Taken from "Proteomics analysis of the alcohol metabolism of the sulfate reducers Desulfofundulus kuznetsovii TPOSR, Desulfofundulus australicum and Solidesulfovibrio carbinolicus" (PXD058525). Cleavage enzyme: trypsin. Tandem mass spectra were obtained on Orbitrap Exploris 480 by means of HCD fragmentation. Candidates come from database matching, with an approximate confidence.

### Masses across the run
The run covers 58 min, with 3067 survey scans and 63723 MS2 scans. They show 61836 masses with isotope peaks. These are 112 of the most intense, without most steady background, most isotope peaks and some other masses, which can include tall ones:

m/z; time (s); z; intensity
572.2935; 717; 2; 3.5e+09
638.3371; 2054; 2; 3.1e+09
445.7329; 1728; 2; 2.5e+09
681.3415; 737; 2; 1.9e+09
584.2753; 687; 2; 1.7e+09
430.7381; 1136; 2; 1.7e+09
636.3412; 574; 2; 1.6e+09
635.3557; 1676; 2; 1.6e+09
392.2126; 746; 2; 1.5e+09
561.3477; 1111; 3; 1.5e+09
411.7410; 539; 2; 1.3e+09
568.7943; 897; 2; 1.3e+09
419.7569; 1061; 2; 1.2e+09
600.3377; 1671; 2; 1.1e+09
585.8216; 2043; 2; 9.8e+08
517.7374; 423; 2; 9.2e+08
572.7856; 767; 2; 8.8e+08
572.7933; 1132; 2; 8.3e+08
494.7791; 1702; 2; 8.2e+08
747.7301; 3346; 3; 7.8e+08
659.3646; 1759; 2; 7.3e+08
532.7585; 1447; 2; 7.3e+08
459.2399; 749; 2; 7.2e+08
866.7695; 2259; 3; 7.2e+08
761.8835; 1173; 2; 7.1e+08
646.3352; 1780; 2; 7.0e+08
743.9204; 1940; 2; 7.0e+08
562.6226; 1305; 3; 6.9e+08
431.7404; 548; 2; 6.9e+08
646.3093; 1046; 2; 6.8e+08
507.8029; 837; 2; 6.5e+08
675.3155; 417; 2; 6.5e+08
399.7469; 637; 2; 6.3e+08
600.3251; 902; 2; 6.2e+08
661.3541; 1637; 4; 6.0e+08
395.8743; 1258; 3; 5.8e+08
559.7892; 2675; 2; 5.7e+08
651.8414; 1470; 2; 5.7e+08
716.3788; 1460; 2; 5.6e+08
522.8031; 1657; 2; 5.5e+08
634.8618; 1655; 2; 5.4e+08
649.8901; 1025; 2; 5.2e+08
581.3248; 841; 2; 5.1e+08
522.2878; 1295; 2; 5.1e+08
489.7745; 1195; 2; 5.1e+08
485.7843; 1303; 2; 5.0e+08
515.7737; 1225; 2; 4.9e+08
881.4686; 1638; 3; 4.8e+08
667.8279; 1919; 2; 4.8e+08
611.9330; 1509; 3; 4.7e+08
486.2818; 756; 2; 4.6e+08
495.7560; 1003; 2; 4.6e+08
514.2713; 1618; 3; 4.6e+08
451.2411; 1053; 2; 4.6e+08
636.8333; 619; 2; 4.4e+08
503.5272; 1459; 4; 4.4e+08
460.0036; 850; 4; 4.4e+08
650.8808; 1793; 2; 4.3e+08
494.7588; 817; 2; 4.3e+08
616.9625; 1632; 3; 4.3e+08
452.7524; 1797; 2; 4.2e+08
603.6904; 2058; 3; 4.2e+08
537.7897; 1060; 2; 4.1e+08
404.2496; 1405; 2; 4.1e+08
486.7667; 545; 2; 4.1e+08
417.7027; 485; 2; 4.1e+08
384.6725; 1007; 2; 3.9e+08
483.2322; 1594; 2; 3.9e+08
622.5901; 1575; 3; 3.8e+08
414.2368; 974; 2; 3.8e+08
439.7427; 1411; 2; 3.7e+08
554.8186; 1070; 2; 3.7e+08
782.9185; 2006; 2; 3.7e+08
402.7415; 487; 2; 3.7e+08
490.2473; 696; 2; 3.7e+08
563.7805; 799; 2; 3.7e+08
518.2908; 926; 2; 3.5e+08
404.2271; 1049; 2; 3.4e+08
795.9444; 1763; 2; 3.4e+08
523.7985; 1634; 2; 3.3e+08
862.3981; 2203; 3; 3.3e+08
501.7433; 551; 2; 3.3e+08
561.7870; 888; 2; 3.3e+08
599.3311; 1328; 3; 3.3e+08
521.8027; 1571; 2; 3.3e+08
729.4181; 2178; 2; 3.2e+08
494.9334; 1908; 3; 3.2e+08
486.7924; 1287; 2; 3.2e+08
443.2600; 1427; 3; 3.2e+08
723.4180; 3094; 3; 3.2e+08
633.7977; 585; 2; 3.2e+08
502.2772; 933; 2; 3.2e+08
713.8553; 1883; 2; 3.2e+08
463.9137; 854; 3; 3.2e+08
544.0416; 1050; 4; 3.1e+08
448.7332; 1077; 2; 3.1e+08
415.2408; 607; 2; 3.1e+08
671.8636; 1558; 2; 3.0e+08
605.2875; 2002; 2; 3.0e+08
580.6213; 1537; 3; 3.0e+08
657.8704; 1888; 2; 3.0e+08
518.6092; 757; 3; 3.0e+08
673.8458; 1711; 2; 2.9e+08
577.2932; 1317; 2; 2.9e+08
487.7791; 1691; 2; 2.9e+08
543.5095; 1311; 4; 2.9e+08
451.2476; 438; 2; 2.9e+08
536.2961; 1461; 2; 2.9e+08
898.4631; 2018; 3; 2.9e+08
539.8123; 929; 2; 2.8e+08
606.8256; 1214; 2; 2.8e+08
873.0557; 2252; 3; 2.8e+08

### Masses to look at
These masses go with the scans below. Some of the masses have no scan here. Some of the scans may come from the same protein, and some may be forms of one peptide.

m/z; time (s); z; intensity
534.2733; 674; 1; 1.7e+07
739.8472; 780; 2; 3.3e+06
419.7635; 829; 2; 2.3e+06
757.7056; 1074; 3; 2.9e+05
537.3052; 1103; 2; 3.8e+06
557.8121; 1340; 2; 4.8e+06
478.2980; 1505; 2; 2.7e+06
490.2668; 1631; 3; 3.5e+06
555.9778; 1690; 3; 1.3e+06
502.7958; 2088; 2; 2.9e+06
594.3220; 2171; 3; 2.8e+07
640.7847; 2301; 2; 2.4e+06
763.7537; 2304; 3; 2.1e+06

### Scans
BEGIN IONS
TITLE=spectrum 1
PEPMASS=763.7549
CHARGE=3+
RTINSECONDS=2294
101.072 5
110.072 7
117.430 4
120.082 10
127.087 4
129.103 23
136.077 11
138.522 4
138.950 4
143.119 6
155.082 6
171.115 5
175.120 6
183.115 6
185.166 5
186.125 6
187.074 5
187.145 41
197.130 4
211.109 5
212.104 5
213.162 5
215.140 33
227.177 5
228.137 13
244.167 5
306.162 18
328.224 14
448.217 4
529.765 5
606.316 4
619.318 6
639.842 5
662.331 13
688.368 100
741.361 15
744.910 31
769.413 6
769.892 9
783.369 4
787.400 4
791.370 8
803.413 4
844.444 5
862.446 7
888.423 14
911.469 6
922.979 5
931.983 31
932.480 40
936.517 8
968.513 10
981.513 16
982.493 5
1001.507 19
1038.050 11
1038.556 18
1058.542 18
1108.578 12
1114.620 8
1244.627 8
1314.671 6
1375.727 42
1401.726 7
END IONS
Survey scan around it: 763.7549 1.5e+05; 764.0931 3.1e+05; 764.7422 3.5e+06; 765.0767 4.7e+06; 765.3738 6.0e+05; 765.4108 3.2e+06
Peak annotations: 175.120 y1 +R, 306.162 y2 +M, 662.331 y6, 791.370 y7 +E, 1001.507 y9 +PI, 1058.542 y10 +G, 529.765 y10++, 1244.627 y12 +SV, 931.983 y18++, 981.513 y19++ +V, 1038.050 y20++ +I, 215.140 b2 +TI, 328.224 b3 +I, 922.979 y18-H2O++, 197.130 b2-H2O, 1114.620 b11-H2O, 187.145 a2, 619.318 int(PLDHGV), 110.072 imm H, 932.480 y18++ M+1, 1038.556 y20++ M+1
Top hit: TIIVPLDHGVSVGPIEGIADMR
Estimated probability: 90%

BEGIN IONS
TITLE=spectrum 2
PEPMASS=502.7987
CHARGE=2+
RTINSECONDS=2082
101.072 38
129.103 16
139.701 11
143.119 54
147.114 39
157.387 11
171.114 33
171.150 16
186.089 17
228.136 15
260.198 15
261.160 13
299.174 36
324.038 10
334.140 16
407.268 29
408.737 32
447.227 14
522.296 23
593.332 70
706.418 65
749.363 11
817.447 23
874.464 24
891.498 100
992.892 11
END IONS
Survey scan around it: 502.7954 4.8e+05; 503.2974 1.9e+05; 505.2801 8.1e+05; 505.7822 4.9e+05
Peak annotations: 147.114 y1 +K, 260.198 y2 +L, 407.268 y3 +F, 522.296 y4 +D, 593.332 y5 +A, 706.418 y6 +L, 891.498 y8 +GQ, 171.114 b2 +LG, 299.174 b3 +Q, 129.103 y1-H2O, 817.447 y7-NH3, 408.737 y7-H2O++, 143.119 a2, 186.089 int(GQ), 261.160 int(FL), 334.140 int(ADF), 447.227 int(LADF), 101.072 imm Q
Top hit: LGQLADFLK
Estimated probability: 99%

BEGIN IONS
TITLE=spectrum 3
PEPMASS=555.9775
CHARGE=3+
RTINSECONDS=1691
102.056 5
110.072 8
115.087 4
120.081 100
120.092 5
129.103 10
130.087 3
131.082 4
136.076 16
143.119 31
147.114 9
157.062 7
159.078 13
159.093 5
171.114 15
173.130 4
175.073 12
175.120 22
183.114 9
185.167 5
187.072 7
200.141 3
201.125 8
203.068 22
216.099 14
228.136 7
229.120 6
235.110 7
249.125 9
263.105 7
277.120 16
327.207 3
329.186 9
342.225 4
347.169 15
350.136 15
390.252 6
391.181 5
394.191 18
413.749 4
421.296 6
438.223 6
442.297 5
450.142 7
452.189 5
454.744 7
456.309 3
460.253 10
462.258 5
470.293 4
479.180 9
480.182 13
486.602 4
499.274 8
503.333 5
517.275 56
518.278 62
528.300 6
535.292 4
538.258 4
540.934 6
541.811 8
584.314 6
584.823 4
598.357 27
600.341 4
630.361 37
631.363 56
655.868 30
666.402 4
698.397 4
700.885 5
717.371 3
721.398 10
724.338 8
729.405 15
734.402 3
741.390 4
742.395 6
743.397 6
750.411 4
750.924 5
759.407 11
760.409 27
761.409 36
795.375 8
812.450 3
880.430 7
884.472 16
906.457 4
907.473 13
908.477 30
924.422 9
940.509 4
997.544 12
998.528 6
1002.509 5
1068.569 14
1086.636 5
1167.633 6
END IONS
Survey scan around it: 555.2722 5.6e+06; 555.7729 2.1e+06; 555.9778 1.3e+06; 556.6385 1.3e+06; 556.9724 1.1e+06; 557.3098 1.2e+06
Peak annotations: 147.114 y1 +K, 528.300 y4 +LMH, 698.397 y6 +AV, 812.450 y7 +N, 940.509 y9 +GA, 997.544 y10 +G, 499.274 y10++, 1068.569 y11 +A, 1167.633 y12 +V, 584.314 y12++, 171.114 b2 +AV, 598.357 b6, 760.409 b16++, 129.103 y1-H2O, 130.087 y1-NH3, 143.119 a2, 110.072 imm H
Top hit: AVTNIVAGGANAVLMHK
Estimated probability: 99%

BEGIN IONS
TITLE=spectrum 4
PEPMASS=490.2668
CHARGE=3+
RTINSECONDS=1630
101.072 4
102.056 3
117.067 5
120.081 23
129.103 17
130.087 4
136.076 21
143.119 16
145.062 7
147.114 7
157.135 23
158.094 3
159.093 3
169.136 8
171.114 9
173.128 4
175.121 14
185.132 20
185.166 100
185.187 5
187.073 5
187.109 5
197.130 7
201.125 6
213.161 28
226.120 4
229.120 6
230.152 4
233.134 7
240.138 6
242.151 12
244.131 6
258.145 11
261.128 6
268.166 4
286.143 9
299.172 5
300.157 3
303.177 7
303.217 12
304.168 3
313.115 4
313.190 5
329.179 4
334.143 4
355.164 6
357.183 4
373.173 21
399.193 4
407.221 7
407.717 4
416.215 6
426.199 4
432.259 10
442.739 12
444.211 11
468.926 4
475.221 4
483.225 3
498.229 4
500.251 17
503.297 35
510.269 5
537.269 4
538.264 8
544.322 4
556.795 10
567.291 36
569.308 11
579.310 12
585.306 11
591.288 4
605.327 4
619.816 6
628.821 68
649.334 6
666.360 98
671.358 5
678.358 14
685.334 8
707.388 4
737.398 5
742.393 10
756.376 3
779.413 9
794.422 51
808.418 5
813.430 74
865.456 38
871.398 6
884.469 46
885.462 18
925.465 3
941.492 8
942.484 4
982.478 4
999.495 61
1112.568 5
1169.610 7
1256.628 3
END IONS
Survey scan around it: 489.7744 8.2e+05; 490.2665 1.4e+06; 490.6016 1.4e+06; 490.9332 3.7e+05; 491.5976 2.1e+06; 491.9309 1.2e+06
Peak annotations: 147.114 y1 +K, 303.217 y2 +R, 432.259 y3 +E, 503.297 y4 +A, 666.360 y5 +Y, 813.430 y6 +F, 407.221 y6++, 884.469 y7 +A, 442.739 y7++, 999.495 y8 +D, 500.251 y8++, 1112.568 y9 +L, 556.795 y9++, 1169.610 y10 +G, 585.306 y10++, 1256.628 y11 +S, 628.821 y11++, 678.358 y12++ +V, 213.161 b2 +IV, 129.103 y1-H2O, 130.087 y1-NH3, 649.334 y5-NH3, 982.478 y8-NH3, 619.816 y11-H2O++, 185.166 a2, 117.067 int(SG-CO), 143.119 int(GL-CO), 145.062 int(SG), 171.114 int(GL), 187.073 int(DA), 187.109 int(VS), 201.125 int(LD-CO), 226.120 int(VSG-H2O), 229.120 int(LD), 240.138 int(SGL-H2O), 244.131 int(VSG), 258.145 int(SGL), 286.143 int(GLD), 300.157 int(LDA), 334.143 int(DAF), 373.173 int(SGLD), 102.056 imm E, 120.081 imm F, 136.076 imm Y
Top hit: IVSGLDAFYAERK
Estimated probability: 99%
Apparently also in the isolation window: IAGAVGFSTR (2+, m/z 489.77): 175.121 y1, 242.151 b3, 313.190 b4, 510.269 y4, 567.291 y5, 737.398 y7, 794.422 y8, 865.456 y9

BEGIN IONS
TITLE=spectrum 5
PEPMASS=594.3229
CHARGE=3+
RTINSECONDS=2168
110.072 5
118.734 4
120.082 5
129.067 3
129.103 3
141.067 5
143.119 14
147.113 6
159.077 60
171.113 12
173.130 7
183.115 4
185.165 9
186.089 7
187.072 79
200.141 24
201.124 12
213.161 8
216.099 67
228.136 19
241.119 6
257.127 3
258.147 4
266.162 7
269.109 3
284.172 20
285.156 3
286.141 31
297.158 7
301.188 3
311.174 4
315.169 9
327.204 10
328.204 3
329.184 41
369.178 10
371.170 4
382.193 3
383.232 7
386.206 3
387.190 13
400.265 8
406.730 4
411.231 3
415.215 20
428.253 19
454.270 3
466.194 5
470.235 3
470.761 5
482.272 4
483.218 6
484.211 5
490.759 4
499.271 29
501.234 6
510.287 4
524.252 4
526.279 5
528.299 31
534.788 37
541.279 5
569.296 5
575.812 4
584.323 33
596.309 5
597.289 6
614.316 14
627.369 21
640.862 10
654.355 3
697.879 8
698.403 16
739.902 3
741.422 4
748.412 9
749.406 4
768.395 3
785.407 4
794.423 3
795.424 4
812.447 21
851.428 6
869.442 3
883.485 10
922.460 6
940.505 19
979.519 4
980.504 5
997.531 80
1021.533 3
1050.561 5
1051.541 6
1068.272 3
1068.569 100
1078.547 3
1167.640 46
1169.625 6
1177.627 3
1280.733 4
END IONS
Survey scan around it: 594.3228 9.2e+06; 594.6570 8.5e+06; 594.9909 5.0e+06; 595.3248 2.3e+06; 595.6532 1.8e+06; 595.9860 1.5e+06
Relative to scan 3, the neutral mass is about 115.04 Da heavier. Shared peaks include scan 3's y6, y7, y9, y10, y10++, y11, y12 and y12++. Shifted by that mass: scan 3's b2 to 286.141 (b3 here).
Peak annotations: 147.113 y1 +K, 284.172 y2 +H, 415.215 y3 +M, 528.299 y4 +L, 627.369 y5 +V, 698.403 y6 +A, 812.447 y7 +N, 406.730 y7++, 883.485 y8 +A, 940.505 y9 +G, 470.761 y9++, 997.531 y10 +G, 499.271 y10++, 1068.569 y11 +A, 534.788 y11++, 1167.640 y12 +V, 584.323 y12++, 1280.733 y13 +I, 640.862 y13++, 697.879 y14++ +N, 748.412 y15++ +T, 187.072 b2 +DA, 286.141 b3 +V, 387.190 b4 +T, 501.234 b5 +N, 614.316 b6 +I, 129.103 y1-H2O, 266.162 y2-H2O, 510.287 y4-H2O, 795.424 y7-NH3, 980.504 y10-NH3, 490.759 y10-NH3++, 1051.541 y11-NH3, 526.279 y11-NH3++, 575.812 y12-NH3++, 739.902 y15-NH3++, 369.178 b4-H2O, 483.218 b5-H2O, 484.211 b5-NH3, 596.309 b6-H2O, 597.289 b6-NH3, 159.077 a2, 258.147 a3, 129.067 int(AG), 143.119 int(AV-CO), 171.113 int(AV), 173.130 int(VT-CO), 183.115 int(VT-H2O), 185.165 int(IV-CO), 186.089 int(AN), 200.141 int(NI-CO), 201.124 int(VT), 213.161 int(IV), 216.099 int(TN), 228.136 int(NI), 257.127 int(ANA), 269.109 int(MH), 285.156 int(NAV), 297.158 int(VTN-H2O), 311.174 int(TNI-H2O), 315.169 int(VTN), 327.204 int(NIV), 329.184 int(TNI), 382.193 int(LMH), 386.206 int(AVTN), 428.253 int(VTNI), 110.072 imm H
Top hit: DAVTNIVAGGANAVLMHK
Estimated probability: 99%

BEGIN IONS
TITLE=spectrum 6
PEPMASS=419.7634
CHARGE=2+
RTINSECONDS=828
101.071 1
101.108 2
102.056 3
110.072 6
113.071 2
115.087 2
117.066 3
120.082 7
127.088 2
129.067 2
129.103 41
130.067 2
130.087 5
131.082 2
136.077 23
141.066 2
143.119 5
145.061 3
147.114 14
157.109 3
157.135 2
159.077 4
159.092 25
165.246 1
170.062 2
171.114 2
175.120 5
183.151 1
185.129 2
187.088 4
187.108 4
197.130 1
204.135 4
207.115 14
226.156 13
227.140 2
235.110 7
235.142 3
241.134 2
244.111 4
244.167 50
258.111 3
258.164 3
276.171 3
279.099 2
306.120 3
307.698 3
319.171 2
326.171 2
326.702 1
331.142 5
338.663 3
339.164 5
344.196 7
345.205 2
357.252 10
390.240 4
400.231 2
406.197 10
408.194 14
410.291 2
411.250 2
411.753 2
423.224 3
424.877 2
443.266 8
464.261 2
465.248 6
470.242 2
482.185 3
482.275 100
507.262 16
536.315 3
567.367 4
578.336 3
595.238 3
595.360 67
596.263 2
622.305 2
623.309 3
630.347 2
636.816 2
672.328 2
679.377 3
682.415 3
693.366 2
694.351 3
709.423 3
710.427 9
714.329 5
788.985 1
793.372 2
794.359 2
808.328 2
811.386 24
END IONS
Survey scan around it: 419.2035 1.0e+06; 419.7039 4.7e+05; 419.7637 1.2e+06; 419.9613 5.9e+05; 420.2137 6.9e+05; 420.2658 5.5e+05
Peak annotations: 147.114 y1 +K, 244.167 y2 +P, 357.252 y3 +I, 682.415 y6 +PID, 482.275 b4, 595.360 b5 +I, 129.103 y1-H2O, 130.087 y1-NH3, 226.156 y2-H2O, 227.140 y2-NH3, 464.261 b4-H2O, 465.248 b4-NH3, 578.336 b5-NH3, 567.367 a5, 411.250 parent-NH3++, 326.171 int(PID), 101.108 imm K
Top hit: RPIDIPK
Estimated probability: 98%

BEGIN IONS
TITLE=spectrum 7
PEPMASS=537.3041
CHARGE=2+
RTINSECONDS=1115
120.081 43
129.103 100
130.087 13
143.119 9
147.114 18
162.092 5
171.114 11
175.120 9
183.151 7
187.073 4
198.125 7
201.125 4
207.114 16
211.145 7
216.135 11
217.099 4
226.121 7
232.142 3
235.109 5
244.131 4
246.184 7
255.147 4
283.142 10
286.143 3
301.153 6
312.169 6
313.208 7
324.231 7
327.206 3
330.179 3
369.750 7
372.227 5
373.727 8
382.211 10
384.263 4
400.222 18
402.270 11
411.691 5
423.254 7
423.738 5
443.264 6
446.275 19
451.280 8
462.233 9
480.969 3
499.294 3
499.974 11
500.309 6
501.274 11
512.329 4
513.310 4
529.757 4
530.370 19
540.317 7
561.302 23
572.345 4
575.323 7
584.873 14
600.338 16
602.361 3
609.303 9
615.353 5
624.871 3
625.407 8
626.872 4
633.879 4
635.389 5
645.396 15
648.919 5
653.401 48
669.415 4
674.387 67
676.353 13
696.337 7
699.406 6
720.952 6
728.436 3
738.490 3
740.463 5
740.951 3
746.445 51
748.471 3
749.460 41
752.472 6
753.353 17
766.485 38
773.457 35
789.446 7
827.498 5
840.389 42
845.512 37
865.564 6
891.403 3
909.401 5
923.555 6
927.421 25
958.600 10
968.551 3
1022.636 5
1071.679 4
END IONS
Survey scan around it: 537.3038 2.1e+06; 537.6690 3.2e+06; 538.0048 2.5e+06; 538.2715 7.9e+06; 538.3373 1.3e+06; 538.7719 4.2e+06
Peak annotations: 175.120 y1 +R, 674.387 y6, 773.457 y7 +V, 244.131 b3 +VSG, 301.153 b4 +G, 400.222 b5 +V, 600.338 b7 +SI, 226.121 b3-H2O, 283.142 b4-H2O, 382.211 b5-H2O, 216.135 a3, 372.227 a5, 572.345 a7
Top hit: VSGGVSILADR
Estimated probability: 40%
Apparently also in the isolation window: FSSGSFTEGR (2+, m/z 537.75): 232.142 y2, 235.109 b2, 462.233 y4, 609.303 y5, 696.337 y6, 753.353 y7, 840.389 y8, 927.421 y9

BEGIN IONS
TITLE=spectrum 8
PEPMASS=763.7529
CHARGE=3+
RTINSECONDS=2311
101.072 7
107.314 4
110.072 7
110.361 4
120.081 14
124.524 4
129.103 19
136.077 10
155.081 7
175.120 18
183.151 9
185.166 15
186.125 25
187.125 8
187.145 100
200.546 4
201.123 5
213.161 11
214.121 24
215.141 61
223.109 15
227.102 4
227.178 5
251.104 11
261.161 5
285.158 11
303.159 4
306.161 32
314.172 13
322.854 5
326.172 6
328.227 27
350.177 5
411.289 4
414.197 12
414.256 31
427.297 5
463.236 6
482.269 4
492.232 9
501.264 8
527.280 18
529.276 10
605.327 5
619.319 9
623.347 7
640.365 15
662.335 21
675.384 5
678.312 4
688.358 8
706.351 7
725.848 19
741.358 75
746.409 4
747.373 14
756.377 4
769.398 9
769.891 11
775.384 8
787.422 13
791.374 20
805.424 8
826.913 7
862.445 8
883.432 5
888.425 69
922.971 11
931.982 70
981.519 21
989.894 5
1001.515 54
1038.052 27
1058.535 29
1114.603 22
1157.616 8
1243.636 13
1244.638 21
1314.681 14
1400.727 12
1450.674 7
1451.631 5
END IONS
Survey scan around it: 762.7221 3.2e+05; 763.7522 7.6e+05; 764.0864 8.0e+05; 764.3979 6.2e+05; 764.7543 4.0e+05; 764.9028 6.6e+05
Same precursor as scan 1 and at about the same time. The peaks in common include that scan's y6, y7, y9, y10, y12, y18++, y19++ and y20++.
Peak annotations: 175.120 y1 +R, 306.161 y2 +M, 492.232 y4 +AD, 303.159 y5++ +I, 662.335 y6 +G, 791.374 y7 +E, 1001.515 y9 +PI, 501.264 y9++, 1058.535 y10 +G, 1157.616 y11 +V, 1244.638 y12 +S, 1400.727 y14 +GV, 769.398 y15++ +H, 826.913 y16++ +D, 931.982 y18++ +PL, 981.519 y19++ +V, 1038.052 y20++ +I, 215.141 b2 +TI, 328.227 b3 +I, 427.297 b4 +V, 922.971 y18-H2O++, 187.145 a2, 155.081 int(GP), 185.166 int(IV-CO), 213.161 int(IV), 227.178 int(II), 326.172 int(PLD), 463.236 int(PLDH), 619.319 int(PLDHGV), 110.072 imm H
Top hit: TIIVPLDHGVSVGPIEGIADMR
Estimated probability: 99%
Apparently also in the isolation window: NVAELLFPDDPAAR (2+, m/z 764.39): 214.121 b2, 285.158 b3, 529.276 y5, 741.358 y7, 888.425 y8, 1114.603 y10, 1243.636 y11, 1314.681 y12

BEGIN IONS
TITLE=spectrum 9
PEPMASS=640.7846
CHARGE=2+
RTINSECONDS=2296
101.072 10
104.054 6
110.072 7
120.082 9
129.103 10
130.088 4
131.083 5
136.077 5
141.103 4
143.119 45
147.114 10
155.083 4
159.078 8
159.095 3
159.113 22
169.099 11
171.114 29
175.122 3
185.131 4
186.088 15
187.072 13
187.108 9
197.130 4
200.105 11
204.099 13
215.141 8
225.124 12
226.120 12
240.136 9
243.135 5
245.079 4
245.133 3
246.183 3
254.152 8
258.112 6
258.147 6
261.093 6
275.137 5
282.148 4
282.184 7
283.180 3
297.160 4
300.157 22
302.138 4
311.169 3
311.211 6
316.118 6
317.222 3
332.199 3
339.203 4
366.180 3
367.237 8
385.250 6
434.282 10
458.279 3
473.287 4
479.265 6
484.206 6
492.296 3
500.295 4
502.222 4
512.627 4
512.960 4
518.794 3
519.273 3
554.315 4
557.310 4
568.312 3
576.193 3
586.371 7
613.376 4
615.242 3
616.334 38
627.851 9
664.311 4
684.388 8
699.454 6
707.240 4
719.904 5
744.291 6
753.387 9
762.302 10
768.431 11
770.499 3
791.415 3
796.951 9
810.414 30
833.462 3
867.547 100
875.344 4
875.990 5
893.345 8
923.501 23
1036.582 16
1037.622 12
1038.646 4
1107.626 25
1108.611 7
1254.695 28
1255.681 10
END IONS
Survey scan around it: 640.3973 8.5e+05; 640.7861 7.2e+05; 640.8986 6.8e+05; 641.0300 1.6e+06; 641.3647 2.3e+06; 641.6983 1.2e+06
Peak annotations: 204.099 y2 +QG, 275.137 y3 +A, 187.108 b2 +SV, 302.138 b3 +D, 502.222 b5 +EA, 762.302 b7 +ME, 893.345 b8 +M, 186.088 y2-H2O, 187.072 y2-NH3, 258.112 y3-NH3, 169.099 b2-H2O, 484.206 b5-H2O, 615.242 b6-H2O, 744.291 b7-H2O, 875.344 b8-H2O, 159.113 a2, 101.072 imm Q, 104.054 imm M
Top hit: SVDEAMEMLAQG
Estimated probability: 90%
Apparently also in the isolation window: VASAGPALFALLGHPSDAVK (3+, m/z 641.03): 147.114 y1, 171.114 b2, 246.183 y2, 258.147 b3, 317.222 y3, 616.334 y6, 810.414 y8, 923.501 y9, 1036.582 y10, 1107.626 y11, 1254.695 y12

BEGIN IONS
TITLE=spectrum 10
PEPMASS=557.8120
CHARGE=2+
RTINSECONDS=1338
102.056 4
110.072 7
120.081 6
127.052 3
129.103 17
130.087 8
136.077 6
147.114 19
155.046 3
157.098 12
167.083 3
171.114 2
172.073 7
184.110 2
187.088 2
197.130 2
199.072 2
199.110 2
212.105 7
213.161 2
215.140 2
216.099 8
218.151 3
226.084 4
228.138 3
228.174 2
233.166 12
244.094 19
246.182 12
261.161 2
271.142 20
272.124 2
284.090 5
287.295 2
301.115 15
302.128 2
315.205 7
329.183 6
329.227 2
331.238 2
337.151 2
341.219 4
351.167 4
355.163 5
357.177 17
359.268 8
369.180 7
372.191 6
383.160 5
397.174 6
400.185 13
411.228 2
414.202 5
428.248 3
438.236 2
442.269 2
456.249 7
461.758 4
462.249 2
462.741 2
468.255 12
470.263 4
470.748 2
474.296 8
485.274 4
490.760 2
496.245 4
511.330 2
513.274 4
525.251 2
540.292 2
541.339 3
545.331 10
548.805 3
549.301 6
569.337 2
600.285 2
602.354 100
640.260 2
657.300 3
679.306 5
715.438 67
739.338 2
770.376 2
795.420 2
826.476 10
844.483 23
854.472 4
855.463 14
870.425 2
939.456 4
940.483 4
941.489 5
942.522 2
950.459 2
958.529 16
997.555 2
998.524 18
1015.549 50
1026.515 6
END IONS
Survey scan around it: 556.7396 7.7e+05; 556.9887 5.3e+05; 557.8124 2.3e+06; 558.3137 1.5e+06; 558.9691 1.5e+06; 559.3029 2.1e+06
Peak annotations: 147.114 y1 +K, 246.182 y2 +V, 359.268 y3 +I, 474.296 y4 +D, 545.331 y5 +A, 602.354 y6 +G, 715.438 y7 +L, 844.483 y8 +E, 958.529 y9 +N, 1015.549 y10 +G, 157.098 b2 +VG, 271.142 b3 +N, 400.185 b4 +E, 513.274 b5 +L, 130.087 y1-NH3, 228.174 y2-H2O, 826.476 y8-H2O, 998.524 y10-NH3, 383.160 b4-NH3, 496.245 b5-NH3, 129.103 a2, 372.191 a4, 485.274 a5, 548.805 parent-H2O++, 549.301 parent-NH3++, 171.114 int(LG), 172.073 int(GN), 213.161 int(IV), 216.099 int(NE-CO), 226.084 int(NE-H2O), 244.094 int(NE), 301.115 int(GNE), 357.177 int(NEL), 414.202 int(GNEL), 102.056 imm E
Top hit: VGNELGADIVK
Estimated probability: 99%

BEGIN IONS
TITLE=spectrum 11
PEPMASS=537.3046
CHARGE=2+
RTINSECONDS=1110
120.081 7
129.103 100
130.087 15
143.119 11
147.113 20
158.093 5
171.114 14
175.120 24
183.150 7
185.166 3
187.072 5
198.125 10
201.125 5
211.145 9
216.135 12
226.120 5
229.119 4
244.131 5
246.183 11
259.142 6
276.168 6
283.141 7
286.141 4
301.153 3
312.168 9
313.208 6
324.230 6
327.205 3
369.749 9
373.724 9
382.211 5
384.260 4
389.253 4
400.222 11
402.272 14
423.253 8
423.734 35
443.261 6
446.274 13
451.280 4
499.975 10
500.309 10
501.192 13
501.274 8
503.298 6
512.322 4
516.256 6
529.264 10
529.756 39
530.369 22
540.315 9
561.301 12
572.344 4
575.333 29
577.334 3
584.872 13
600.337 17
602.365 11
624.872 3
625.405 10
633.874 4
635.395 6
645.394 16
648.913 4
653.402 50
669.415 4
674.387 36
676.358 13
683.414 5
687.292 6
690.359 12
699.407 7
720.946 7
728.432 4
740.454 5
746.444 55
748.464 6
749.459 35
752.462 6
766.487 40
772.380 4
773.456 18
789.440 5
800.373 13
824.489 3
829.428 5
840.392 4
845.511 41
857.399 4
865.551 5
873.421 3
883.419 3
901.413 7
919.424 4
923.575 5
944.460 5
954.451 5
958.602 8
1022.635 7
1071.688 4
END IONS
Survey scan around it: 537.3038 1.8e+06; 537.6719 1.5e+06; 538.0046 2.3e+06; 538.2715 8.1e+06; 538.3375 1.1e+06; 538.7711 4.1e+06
Peak annotations: 175.120 y1 +R, 674.387 y6, 773.456 y7 +V, 244.131 b3 +VSG, 301.153 b4 +G, 400.222 b5 +V, 600.337 b7 +SI, 158.093 y1-NH3, 226.120 b3-H2O, 283.141 b4-H2O, 382.211 b5-H2O, 216.135 a3, 572.344 a7
Top hit: VSGGVSILADR
Estimated probability: 55%

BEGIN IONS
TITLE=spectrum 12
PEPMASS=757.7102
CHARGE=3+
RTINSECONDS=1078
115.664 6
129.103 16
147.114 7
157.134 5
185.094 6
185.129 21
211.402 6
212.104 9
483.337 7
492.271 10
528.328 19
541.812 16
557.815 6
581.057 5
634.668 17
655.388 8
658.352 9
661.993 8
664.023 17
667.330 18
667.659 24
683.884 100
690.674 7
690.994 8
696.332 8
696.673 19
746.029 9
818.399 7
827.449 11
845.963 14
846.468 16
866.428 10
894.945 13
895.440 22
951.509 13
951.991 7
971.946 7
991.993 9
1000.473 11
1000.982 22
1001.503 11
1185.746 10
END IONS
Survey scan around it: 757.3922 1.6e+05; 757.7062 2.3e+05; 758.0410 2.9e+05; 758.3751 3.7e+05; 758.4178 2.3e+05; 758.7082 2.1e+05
Peak annotations: no ion series assigned
Top hit: unassigned

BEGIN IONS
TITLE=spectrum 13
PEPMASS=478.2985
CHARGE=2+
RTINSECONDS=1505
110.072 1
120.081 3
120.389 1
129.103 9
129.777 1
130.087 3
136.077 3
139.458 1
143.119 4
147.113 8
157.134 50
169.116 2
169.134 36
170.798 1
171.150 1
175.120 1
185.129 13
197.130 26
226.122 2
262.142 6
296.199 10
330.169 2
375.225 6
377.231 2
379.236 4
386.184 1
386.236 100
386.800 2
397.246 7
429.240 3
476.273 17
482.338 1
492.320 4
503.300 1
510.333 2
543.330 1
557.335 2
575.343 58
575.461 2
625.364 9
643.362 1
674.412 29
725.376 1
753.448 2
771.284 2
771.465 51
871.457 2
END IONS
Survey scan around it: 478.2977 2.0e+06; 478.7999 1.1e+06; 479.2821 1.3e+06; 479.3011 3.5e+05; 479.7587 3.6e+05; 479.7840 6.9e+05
Peak annotations: 147.113 y1 +K, 262.142 y2 +D, 375.225 y3 +L, 476.273 y4 +T, 575.343 y5 +V, 674.412 y6 +V, 771.465 y7 +P, 386.236 y7++, 185.129 b2 +AI, 129.103 y1-H2O, 130.087 y1-NH3, 557.335 y5-H2O, 753.448 y7-H2O, 377.231 y7-H2O++, 157.134 a2, 169.134 int(PV-CO), 197.130 int(PV), 296.199 int(PVV), 330.169 int(TLD), 397.246 int(PVVT), 429.240 int(VTLD), 510.333 int(PVVTL)
Top hit: AIPVVTLDK
Estimated probability: 99%

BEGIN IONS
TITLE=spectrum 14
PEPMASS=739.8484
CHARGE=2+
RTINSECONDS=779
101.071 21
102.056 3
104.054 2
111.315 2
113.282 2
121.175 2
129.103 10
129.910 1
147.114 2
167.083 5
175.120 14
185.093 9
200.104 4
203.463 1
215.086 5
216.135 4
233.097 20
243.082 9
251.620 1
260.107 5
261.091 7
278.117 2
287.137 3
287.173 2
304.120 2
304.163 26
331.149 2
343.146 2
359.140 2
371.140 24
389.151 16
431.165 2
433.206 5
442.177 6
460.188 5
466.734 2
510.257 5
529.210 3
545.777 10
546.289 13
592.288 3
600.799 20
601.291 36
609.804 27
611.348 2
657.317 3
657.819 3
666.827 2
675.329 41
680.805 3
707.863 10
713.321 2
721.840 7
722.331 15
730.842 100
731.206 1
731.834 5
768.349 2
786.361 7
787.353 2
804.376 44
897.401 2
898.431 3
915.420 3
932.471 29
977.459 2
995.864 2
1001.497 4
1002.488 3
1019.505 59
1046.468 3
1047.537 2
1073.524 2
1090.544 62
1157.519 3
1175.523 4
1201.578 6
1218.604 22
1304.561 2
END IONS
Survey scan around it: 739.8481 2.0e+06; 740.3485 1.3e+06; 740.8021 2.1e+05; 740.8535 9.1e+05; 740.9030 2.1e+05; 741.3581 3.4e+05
Peak annotations: 175.120 y1 +R, 304.163 y2 +E, 433.206 y3 +E, 546.289 y4 +L, 675.329 y5 +E, 804.376 y6 +E, 932.471 y7 +K, 1019.505 y8 +S, 510.257 y8++, 1090.544 y9 +A, 545.777 y9++, 1218.604 y10 +Q, 609.804 y10++, 261.091 b2 +EM, 389.151 b3 +Q, 460.188 b4 +A, 1175.523 b10, 287.137 y2-NH3, 657.317 y5-H2O, 786.361 y6-H2O, 787.353 y6-NH3, 1001.497 y8-H2O, 1073.524 y9-NH3, 1201.578 y10-NH3, 600.799 y10-H2O++, 601.291 y10-NH3++, 243.082 b2-H2O, 371.140 b3-H2O, 442.177 b4-H2O, 529.210 b5-H2O, 1157.519 b10-H2O, 102.056 a1, 233.097 a2, 730.842 parent-H2O++, 200.104 int(QA), 216.135 int(SK), 260.107 int(MQ), 287.173 int(ASK), 101.071 imm Q, 104.054 imm M
Top hit: EMQASKEELEER
Estimated probability: 99%

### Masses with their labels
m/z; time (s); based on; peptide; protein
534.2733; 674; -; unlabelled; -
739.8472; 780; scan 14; EMQASKEELEER; Polysaccharide deacetylase (A0A4P6HNT7)
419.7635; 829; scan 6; RPIDIPK; Polysaccharide deacetylase (A0A4P6HNT7)
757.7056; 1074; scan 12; unlabelled; -
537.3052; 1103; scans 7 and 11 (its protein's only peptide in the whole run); VSGGVSILADR (uncertain); Uncharacterized protein (A0A6N7IP07), if the peptide is right (rests on one peptide)
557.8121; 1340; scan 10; VGNELGADIVK; 2-amino-3,7-dideoxy-D-threo-hept-6-ulosonate synthase (A0A4P6HK84)
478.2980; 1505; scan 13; AIPVVTLDK; Polysaccharide deacetylase (A0A4P6HNT7)
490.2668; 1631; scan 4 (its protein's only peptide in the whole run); IVSGLDAFYAERK; Uncharacterized protein (A0A4V0YRD7) (rests on one peptide)
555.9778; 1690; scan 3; AVTNIVAGGANAVLMHK; 2-amino-3,7-dideoxy-D-threo-hept-6-ulosonate synthase (A0A4P6HK84)
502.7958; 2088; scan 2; LGQLADFLK; Polysaccharide deacetylase (A0A4P6HNT7)
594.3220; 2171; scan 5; DAVTNIVAGGANAVLMHK; 2-amino-3,7-dideoxy-D-threo-hept-6-ulosonate synthase (A0A4P6HK84)
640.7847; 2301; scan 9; SVDEAMEMLAQG; 2-amino-3,7-dideoxy-D-threo-hept-6-ulosonate synthase (A0A4P6HK84)
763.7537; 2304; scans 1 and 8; TIIVPLDHGVSVGPIEGIADMR; 2-amino-3,7-dideoxy-D-threo-hept-6-ulosonate synthase (A0A4P6HK84)

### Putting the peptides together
- Scans 1, 3, 5, 8, 9 and 10: 5 peptides of 2-amino-3,7-dideoxy-D-threo-hept-6-ulosonate synthase (C3Y92_08785, A0A4P6HK84, Solidesulfovibrio carbinolicus). These scans cover residues 20-59, 167-177 and 255-266 of its 266 residues.
- Scans 2, 6, 13 and 14: 4 peptides of Polysaccharide deacetylase (C3Y92_14265, A0A4P6HNT7, Solidesulfovibrio carbinolicus). These scans cover residues 103-109, 196-207, 304-312 and 315-323 of its 337 residues.